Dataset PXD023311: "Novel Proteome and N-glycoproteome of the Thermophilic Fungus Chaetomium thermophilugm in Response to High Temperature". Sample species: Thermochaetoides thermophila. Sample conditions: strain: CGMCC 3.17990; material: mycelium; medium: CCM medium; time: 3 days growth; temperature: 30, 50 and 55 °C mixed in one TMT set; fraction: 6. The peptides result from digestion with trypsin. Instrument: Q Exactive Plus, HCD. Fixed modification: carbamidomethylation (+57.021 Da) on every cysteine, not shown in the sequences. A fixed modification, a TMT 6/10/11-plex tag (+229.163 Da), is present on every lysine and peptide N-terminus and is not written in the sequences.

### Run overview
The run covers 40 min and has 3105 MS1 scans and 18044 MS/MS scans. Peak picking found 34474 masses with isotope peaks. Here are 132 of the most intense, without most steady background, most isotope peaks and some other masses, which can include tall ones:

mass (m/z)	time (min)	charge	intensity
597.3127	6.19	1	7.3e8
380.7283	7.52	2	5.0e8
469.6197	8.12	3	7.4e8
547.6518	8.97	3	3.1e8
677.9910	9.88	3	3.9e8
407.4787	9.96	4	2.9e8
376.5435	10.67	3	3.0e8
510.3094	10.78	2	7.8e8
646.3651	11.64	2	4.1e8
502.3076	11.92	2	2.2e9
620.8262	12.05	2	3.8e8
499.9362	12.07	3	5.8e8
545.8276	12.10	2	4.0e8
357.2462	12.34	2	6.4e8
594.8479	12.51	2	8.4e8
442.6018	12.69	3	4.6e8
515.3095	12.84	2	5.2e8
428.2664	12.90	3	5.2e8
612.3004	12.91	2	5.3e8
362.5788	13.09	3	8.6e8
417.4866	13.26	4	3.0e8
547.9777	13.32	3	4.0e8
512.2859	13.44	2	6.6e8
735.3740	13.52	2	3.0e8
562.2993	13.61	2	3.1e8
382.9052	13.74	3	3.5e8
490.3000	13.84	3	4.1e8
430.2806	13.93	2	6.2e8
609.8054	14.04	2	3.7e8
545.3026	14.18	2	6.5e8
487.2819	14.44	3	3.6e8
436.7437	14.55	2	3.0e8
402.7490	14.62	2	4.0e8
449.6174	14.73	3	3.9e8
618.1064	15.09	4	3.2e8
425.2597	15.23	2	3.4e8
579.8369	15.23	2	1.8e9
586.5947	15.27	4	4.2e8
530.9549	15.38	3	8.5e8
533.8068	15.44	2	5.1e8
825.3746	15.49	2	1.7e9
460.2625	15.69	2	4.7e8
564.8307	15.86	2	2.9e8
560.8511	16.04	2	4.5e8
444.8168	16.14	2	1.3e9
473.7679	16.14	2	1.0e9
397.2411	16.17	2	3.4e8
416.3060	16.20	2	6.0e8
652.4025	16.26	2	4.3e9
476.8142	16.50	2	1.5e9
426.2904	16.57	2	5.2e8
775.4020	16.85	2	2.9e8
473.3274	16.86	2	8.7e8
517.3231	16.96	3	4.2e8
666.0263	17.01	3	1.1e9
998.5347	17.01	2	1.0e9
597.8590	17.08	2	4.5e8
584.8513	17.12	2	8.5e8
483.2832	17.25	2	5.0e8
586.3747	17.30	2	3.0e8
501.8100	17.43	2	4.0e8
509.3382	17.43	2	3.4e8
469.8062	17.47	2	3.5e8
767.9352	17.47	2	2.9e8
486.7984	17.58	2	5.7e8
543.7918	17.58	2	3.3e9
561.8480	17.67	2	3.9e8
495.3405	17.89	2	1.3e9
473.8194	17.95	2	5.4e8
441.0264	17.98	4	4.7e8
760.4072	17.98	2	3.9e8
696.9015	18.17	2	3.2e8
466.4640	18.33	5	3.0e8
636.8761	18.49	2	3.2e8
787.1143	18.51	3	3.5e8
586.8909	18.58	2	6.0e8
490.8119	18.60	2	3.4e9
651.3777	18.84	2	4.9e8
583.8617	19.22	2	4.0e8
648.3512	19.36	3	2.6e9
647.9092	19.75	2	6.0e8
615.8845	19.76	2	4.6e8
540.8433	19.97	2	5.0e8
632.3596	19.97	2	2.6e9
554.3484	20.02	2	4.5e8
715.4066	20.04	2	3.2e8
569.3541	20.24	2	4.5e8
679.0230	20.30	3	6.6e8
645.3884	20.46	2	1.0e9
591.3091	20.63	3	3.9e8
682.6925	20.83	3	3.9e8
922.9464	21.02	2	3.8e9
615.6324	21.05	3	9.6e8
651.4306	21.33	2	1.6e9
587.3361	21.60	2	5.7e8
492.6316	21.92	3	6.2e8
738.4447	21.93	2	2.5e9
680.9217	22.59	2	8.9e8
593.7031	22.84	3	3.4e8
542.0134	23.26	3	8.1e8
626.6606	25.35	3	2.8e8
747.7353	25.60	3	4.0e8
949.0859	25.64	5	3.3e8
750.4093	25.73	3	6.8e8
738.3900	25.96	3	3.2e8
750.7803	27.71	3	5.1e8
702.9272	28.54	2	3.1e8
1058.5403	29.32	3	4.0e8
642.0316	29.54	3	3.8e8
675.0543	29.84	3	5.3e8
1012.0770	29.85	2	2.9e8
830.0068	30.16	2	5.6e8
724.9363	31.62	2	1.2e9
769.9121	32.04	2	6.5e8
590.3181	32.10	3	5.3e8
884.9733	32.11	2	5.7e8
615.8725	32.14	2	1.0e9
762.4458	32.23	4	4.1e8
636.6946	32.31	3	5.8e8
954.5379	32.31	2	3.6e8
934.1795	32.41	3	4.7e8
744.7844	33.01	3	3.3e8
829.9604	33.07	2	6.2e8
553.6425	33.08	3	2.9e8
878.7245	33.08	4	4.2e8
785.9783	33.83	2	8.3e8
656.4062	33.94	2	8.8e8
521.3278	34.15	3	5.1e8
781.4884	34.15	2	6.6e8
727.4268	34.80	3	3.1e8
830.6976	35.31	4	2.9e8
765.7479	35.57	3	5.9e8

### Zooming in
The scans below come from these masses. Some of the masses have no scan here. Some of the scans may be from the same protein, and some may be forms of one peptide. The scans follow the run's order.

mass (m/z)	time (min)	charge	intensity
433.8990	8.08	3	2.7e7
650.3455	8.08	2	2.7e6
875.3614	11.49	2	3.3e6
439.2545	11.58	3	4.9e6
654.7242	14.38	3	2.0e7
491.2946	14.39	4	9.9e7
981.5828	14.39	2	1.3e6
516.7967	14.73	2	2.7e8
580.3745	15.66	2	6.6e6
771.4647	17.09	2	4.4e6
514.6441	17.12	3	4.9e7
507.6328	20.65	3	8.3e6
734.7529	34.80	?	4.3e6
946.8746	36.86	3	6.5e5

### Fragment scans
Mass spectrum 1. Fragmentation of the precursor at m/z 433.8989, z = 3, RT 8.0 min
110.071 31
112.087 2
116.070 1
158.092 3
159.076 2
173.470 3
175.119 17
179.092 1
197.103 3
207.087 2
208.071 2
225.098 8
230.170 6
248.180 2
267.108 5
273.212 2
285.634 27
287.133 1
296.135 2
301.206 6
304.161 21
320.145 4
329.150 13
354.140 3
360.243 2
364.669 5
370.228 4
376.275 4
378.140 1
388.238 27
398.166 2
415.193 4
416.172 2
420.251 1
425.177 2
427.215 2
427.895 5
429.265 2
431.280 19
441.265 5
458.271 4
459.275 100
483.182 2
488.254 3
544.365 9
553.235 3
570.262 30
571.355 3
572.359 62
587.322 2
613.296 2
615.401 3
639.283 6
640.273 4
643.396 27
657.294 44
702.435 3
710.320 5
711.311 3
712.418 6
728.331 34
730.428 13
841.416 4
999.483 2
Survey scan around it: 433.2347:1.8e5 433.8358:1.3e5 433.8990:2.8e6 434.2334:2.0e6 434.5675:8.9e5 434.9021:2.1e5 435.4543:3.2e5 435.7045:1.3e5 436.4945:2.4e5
Match: ASALASHEER
Match confidence: 99%
Annotated peaks:
- y1, 175.119
- y2, 304.161
- y4, 570.262
- y4++, 285.634
- y5, 657.294
- y5++, 329.150
- y6, 728.331
- y6++, 364.669
- y7, 841.416
- y9, 999.483
- b1, 301.206
- b2, 388.238
- b3, 459.275
- b4, 572.359
- b5, 643.396
- b6, 730.428
- y1-NH3, 158.092
- y2-NH3, 287.133
- y3-H2O, 415.193
- y3-NH3, 416.172
- y4-NH3, 553.235
- y5-H2O, 639.283
- y5-NH3, 640.273
- y5-H2O++, 320.145
- y6-H2O, 710.320
- y6-NH3, 711.311
- b2-H2O, 370.228
- b3-H2O, 441.265
- b6-H2O, 712.418
- a1, 273.212
- a2, 360.243
- a3, 431.280
- a4, 544.365
- a5, 615.401
- a6, 702.435
- parent-H2O+++, 427.895
- int. SA, 159.076
- int. SH-CO, 197.103
- int. SH-H2O, 207.087
- int. SH, 225.098
- int. HE, 267.108
- int. ASH, 296.135
- int. SHE, 354.140
- int. ASHE, 425.177
- int. SHEE, 483.182
- H immonium, 110.071
- R-NH3 immonium, 112.087
- cleaved tag, 230.170

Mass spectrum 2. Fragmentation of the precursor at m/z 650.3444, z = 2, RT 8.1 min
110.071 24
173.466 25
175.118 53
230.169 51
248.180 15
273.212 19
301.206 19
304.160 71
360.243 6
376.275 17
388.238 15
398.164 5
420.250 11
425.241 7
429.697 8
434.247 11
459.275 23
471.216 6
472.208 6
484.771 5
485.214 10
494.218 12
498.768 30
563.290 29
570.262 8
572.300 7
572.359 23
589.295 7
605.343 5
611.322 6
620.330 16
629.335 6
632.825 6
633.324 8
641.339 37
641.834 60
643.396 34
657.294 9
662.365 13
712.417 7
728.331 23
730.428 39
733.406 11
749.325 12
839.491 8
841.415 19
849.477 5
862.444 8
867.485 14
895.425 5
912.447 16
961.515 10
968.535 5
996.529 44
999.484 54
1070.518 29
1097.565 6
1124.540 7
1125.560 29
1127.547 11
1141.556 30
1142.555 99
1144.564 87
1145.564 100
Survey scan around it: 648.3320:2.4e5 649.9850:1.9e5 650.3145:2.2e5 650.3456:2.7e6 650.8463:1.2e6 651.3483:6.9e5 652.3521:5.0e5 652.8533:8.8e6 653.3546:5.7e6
Same neutral mass as scan 1, at another charge and at about the same time. Shared peaks include scan 1's b6, y1, y2, y4, y5, y6, y7 and y9.
Match: ASALASHEER
Match confidence: 99%
Annotated peaks:
- y1, 175.118
- y2, 304.160
- y4, 570.262
- y5, 657.294
- y6, 728.331
- y7, 841.415
- y8, 912.447
- y9, 999.484
- b1, 301.206
- b2, 388.238
- b3, 459.275
- b4, 572.359
- b5, 643.396
- b6, 730.428
- b7, 867.485
- b7++, 434.247
- b8, 996.529
- b8++, 498.768
- b9++, 563.290
- y8-NH3, 895.425
- b6-H2O, 712.417
- b7-H2O, 849.477
- b7-H2O++, 425.241
- a1, 273.212
- a2, 360.243
- a7, 839.491
- a8, 968.535
- parent-H2O++, 641.339
- parent-NH3++, 641.834
- H immonium, 110.071
- cleaved tag, 230.169

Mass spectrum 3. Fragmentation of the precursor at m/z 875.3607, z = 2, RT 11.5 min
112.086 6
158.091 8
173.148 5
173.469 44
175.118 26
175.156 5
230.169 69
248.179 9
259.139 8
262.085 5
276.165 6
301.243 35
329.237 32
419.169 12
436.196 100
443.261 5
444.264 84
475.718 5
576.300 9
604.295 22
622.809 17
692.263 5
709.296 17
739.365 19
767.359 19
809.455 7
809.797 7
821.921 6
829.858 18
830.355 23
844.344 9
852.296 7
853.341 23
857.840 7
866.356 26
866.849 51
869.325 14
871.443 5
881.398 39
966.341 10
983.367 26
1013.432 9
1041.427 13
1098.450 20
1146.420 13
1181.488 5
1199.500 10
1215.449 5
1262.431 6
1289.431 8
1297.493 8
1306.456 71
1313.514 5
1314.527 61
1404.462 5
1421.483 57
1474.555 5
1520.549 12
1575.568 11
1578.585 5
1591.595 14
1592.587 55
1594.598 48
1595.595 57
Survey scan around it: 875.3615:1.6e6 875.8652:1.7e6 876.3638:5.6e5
Match: VN[Deamidated]CYNCGTDCTR
Match confidence: 99%
Annotated peaks:
- y1, 175.118
- y2, 276.165
- y3, 436.196
- y6, 709.296
- y7, 869.325
- y8, 983.367
- y9, 1146.420
- y10, 1306.456
- y11, 1421.483
- b1, 329.237
- b2, 444.264
- b3, 604.295
- b4, 767.359
- b5, 881.398
- b6, 1041.427
- b7, 1098.450
- b8, 1199.500
- b9, 1314.527
- b10, 1474.555
- y1-NH3, 158.091
- y2-NH3, 259.139
- y3-NH3, 419.169
- y6-NH3, 692.263
- y7-NH3, 852.296
- y8-NH3, 966.341
- y10-NH3, 1289.431
- y11-NH3, 1404.462
- b8-H2O, 1181.488
- b9-NH3, 1297.493
- a1, 301.243
- a3, 576.300
- a4, 739.365
- a6, 1013.432
- parent-H2O++, 866.356
- parent-NH3++, 866.849
- int. CT, 262.085
- R-NH3 immonium, 112.086
- cleaved tag, 230.169

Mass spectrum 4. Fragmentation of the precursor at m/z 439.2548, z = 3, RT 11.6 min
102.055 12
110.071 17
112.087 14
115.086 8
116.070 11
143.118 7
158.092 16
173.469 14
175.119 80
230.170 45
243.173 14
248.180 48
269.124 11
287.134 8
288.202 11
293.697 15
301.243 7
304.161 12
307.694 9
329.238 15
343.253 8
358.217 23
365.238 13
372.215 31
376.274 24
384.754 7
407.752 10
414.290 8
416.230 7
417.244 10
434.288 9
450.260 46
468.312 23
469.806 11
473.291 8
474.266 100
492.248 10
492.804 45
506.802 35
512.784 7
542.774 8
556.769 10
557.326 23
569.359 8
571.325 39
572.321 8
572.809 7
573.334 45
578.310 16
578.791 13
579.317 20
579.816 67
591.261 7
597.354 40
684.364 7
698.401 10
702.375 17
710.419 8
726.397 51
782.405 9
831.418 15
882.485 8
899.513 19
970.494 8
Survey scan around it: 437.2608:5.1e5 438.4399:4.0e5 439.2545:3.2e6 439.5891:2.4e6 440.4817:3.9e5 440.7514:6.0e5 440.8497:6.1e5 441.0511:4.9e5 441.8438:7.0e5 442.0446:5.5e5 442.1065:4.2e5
Match: VREEVGLER
Match confidence: 99%
Annotated peaks:
- y1, 175.119
- y2, 304.161
- y3, 417.244
- y4, 474.266
- y5, 573.334
- y6, 702.375
- y7, 831.418
- b1, 329.238
- b2++, 243.173
- b3++, 307.694
- b4++, 372.215
- b6, 899.513
- b6++, 450.260
- b7++, 506.802
- b8++, 571.325
- y1-NH3, 158.092
- y2-NH3, 287.134
- y6-H2O, 684.364
- y8-NH3, 970.494
- b2-NH3, 468.312
- b3-NH3, 597.354
- b4-NH3, 726.397
- b6-NH3, 882.485
- a1, 301.243
- E immonium, 102.055
- R-NH3 immonium, 112.087
- cleaved tag, 230.170

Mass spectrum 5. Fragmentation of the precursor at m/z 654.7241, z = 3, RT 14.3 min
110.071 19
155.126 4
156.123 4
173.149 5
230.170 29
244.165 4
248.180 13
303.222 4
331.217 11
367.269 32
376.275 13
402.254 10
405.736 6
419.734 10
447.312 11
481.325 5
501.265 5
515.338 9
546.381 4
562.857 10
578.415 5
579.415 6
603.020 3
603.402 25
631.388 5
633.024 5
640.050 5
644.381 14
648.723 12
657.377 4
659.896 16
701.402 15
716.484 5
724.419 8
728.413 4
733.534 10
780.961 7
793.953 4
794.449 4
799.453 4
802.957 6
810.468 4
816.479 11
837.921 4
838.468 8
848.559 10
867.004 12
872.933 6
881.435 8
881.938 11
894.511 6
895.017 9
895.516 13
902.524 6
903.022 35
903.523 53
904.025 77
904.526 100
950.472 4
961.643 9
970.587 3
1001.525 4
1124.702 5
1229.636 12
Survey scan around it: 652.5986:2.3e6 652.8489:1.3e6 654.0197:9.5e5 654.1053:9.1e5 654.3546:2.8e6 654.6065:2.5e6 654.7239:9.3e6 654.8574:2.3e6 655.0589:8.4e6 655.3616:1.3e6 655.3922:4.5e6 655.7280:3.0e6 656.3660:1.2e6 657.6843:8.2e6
Match: TAIEGHYIDKK
Match confidence: 99%
Annotated peaks:
- y1, 376.275
- y2, 733.534
- y2++, 367.269
- y3, 848.559
- y4, 961.643
- y4++, 481.325
- y5, 1124.702
- y5++, 562.857
- y6++, 631.388
- y7++, 659.896
- y8++, 724.419
- y9++, 780.961
- y10++, 816.479
- b1, 331.217
- b2, 402.254
- b3, 515.338
- b4, 644.381
- b5, 701.402
- b6, 838.468
- b6++, 419.734
- b7, 1001.525
- b7++, 501.265
- b9, 1229.636
- b10++, 793.953
- a1, 303.222
- a6, 810.468
- parent-H2O+++, 648.723
- H immonium, 110.071
- cleaved tag, 230.170
- b10++ 13C, 794.449

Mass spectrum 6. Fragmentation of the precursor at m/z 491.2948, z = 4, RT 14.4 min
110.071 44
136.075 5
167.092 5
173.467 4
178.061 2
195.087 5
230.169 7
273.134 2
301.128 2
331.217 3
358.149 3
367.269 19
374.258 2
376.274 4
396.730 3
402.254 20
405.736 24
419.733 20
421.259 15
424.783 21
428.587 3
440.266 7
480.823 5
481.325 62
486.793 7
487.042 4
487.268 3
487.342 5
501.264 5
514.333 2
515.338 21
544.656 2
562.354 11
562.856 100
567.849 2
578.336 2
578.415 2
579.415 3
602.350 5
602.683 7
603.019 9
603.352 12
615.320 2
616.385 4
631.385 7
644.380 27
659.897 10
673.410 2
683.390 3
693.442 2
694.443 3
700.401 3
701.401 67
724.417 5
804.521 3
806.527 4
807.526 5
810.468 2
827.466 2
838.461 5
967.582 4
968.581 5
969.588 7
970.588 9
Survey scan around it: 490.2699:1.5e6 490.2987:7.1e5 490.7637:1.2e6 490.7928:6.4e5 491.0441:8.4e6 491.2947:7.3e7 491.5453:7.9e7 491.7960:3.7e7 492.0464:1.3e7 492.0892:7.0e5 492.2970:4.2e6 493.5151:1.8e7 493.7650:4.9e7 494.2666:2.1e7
The same neutral mass as scan 5, at another charge and at about the same time. The peaks in common include that scan's b7++, y1, y2++, y4++, y5++, y6++, y7++ and y8++.
Match: TAIEGHYIDKK
Match confidence: 99%
Annotated peaks:
- y1, 376.274
- y2++, 367.269
- y3++, 424.783
- y4++, 481.325
- y5++, 562.856
- y6++, 631.385
- y6+++, 421.259
- y7++, 659.897
- y7+++, 440.266
- y8++, 724.417
- y10+++, 544.656
- b1, 331.217
- b2, 402.254
- b3, 515.338
- b4, 644.380
- b5, 701.401
- b6, 838.461
- b6++, 419.733
- b7++, 501.264
- b9++, 615.320
- b5-H2O, 683.390
- a2, 374.258
- a3, 487.342
- a4, 616.385
- a5, 673.410
- a6, 810.468
- parent-H2O++++, 486.793
- parent-NH3++++, 487.042
- int. GH-CO, 167.092
- int. GH, 195.087
- int. HY-CO, 273.134
- int. HY, 301.128
- int. GHY, 358.149
- H immonium, 110.071
- Y immonium, 136.075
- cleaved tag, 230.169

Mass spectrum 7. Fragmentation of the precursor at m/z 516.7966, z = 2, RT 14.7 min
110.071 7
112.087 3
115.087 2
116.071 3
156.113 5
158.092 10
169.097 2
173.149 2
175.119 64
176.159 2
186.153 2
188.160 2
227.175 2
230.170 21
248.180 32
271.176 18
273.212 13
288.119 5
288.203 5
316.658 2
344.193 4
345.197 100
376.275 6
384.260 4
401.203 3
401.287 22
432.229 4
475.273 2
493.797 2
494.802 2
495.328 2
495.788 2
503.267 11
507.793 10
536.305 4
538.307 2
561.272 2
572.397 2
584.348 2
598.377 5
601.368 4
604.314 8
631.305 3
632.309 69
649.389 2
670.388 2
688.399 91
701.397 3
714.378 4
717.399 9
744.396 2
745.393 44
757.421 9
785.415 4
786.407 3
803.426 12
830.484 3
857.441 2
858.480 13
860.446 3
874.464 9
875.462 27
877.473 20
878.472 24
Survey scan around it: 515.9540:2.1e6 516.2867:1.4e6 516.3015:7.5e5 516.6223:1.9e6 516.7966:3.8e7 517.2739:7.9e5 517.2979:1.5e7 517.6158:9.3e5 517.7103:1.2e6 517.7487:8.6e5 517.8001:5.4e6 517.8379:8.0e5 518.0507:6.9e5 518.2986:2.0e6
Match: DSAELIR
Match confidence: 40%
Close rivals: SDAEILR 35%
Annotated peaks for the leading candidate:
- y1, 175.119
- y2, 288.203
- y3, 401.287
- y5, 601.368
- y6, 688.399
- b1, 345.197
- b2, 432.229
- b3, 503.267
- b4, 632.309
- b5, 745.393
- b6, 858.480
- y1-NH3, 158.092
- y2-NH3, 271.176
- y3-NH3, 384.260
- y6-H2O, 670.388
- a3, 475.273
- a4, 604.314
- a5, 717.399
- a6, 830.484
- parent-H2O++, 507.793
- int. LI, 227.175
- int. SAE, 288.119
- int. SAEL, 401.203
- R-NH3 immonium, 112.087
- cleaved tag, 230.170

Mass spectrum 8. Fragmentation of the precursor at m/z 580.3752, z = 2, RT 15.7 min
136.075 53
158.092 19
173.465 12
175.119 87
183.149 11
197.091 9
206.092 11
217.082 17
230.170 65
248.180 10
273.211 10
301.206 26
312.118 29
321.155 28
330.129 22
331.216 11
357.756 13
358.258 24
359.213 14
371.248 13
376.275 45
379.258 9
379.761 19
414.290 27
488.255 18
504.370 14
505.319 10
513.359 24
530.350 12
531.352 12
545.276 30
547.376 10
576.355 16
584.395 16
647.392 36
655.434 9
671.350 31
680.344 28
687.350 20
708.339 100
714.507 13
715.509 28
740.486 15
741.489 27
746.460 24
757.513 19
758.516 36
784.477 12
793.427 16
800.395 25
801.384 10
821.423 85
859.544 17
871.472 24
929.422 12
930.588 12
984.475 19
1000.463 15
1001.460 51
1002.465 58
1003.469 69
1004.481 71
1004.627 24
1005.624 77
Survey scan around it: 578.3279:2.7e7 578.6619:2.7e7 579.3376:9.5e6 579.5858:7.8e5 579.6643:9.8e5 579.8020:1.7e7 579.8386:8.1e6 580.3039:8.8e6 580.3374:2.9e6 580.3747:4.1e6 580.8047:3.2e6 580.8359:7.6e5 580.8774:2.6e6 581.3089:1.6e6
Match: ALVAAEK
Match confidence: 99%
Annotated peaks:
- y1, 376.275
- y2, 505.319
- y3, 576.355
- y4, 647.392
- y5, 746.460
- y6, 859.544
- b1, 301.206
- b2, 414.290
- b3, 513.359
- b4, 584.395
- b5, 655.434
- b6, 784.477
- a1, 273.211
- cleaved tag, 230.170
Further peaks fit a co-eluting peptide: EEGYLYR (2+, m/z 579.80): y1 175.119, b2 488.255, b3 545.276, y5 671.350, b4 708.339, y6 800.395, b5 821.423

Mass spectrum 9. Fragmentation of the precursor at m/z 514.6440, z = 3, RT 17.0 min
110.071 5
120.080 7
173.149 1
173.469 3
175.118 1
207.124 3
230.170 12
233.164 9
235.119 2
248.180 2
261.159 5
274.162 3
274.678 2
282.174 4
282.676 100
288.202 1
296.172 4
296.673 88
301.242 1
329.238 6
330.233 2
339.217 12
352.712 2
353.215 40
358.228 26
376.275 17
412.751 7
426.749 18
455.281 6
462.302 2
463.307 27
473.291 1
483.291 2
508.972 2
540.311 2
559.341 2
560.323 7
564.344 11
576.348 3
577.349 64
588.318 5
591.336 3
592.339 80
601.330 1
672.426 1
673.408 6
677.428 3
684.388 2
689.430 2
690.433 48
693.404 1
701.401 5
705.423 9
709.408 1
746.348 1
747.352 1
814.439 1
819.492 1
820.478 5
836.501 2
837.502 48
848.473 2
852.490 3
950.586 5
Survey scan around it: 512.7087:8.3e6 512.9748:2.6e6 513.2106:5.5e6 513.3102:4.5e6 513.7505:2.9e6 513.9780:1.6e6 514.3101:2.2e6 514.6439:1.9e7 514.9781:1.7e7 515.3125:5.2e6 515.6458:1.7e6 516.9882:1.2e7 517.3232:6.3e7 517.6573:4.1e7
Match: QPHIFLNSK
Match confidence: 99%
Annotated peaks:
- y1, 376.275
- y2, 463.307
- y3, 577.349
- y4, 690.433
- y5, 837.502
- y6, 950.586
- b1, 358.228
- b2, 455.281
- b3, 592.339
- b3++, 296.673
- b4, 705.423
- b4++, 353.215
- b5, 852.490
- b5++, 426.749
- b6++, 483.291
- b7++, 540.311
- y3-H2O, 559.341
- y3-NH3, 560.323
- y4-H2O, 672.426
- y4-NH3, 673.408
- y5-H2O, 819.492
- y5-NH3, 820.478
- a1, 330.233
- a3, 564.344
- a4, 677.428
- parent-NH3+++, 508.972
- int. PH-CO, 207.124
- int. IF-CO, 233.164
- int. PH, 235.119
- int. IF, 261.159
- H immonium, 110.071
- F immonium, 120.080
- cleaved tag, 230.170

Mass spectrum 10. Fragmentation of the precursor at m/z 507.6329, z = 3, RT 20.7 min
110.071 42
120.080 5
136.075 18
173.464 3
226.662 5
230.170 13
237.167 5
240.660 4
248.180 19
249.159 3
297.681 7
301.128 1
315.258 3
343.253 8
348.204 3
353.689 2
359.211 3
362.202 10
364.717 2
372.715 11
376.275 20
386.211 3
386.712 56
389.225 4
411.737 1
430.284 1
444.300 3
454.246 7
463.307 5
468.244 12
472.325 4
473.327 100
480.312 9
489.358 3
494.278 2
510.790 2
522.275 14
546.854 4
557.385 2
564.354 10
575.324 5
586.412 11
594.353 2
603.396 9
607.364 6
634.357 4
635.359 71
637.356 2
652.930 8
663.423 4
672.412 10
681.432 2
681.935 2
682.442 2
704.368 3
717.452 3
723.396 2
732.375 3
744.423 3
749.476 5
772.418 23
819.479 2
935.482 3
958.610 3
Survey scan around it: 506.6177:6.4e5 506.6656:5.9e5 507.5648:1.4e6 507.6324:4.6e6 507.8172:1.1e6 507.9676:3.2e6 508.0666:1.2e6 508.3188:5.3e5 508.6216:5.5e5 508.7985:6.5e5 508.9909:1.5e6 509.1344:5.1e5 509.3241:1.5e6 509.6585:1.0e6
Match: EYLHYIPK
Match confidence: 99%
Annotated peaks:
- y1, 376.275
- y2, 473.327
- y2++, 237.167
- y3, 586.412
- y4, 749.476
- b1, 359.211
- b2, 522.275
- b3, 635.359
- b4, 772.418
- b4++, 386.712
- b5, 935.482
- b5++, 468.244
- a2, 494.278
- a3, 607.364
- a4, 744.423
- int. HY, 301.128
- H immonium, 110.071
- Y immonium, 136.075
- cleaved tag, 230.170

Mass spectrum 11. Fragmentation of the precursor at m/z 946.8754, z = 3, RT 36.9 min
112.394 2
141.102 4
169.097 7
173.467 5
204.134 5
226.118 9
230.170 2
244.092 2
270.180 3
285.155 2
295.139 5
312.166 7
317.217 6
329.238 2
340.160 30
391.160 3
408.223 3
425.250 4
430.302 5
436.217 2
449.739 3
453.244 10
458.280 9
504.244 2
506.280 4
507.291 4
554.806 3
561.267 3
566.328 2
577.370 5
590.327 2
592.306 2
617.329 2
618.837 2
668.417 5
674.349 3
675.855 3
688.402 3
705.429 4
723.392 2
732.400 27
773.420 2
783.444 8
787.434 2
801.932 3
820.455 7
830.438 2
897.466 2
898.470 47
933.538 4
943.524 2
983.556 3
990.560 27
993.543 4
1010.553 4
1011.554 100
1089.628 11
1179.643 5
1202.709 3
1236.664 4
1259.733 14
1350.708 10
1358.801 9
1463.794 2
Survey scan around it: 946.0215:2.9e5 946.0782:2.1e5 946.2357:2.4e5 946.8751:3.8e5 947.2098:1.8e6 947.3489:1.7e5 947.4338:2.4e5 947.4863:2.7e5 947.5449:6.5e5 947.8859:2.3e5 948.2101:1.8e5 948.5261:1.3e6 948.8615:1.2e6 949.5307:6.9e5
Match: none found

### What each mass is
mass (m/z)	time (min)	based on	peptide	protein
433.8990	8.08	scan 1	ASALASHEER	Uncharacterized protein (G0S647)
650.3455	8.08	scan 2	ASALASHEER	Uncharacterized protein (G0S647)
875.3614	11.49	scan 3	VN[Deamidated]CYNCGTDCTR	Uncharacterized protein (G0S647)
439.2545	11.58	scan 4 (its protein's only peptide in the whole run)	VREEVGLER	Leucine carboxyl methyltransferase 1 (G0S661) (rests on one peptide)
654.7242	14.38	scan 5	TAIEGHYIDKK	40S ribosomal protein S11-like protein (G0SF00)
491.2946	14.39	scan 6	TAIEGHYIDKK	40S ribosomal protein S11-like protein (G0SF00)
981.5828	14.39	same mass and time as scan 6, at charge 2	TAIEGHYIDKK	40S ribosomal protein S11-like protein (G0SF00)
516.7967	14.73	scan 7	DSAELIR (only a guess)	-
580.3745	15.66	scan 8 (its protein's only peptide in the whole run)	ALVAAEK	Circumsporozoite protein (G0S2N3) (rests on one peptide)
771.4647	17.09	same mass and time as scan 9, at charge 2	QPHIFLNSK	40S ribosomal protein S11-like protein (G0SF00)
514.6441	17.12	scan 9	QPHIFLNSK	40S ribosomal protein S11-like protein (G0SF00)
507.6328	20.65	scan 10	EYLHYIPK	40S ribosomal protein S11-like protein (G0SF00)
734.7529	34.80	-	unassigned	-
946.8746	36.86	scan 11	unassigned	-

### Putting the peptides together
- Scans 1, 2 and 3: 2 peptides of Uncharacterized protein (CTHT_0034160, G0S647, Chaetomium thermophilum). These scans cover residues 318-329 and 558-567 of its 686 residues.
- Scans 5, 6, 9 and 10: 3 peptides of 40S ribosomal protein S11-like protein (CTHT_0060290, G0SF00, Chaetomium thermophilum). These scans cover residues 16-24, 52-62 and 94-101 of its 161 residues.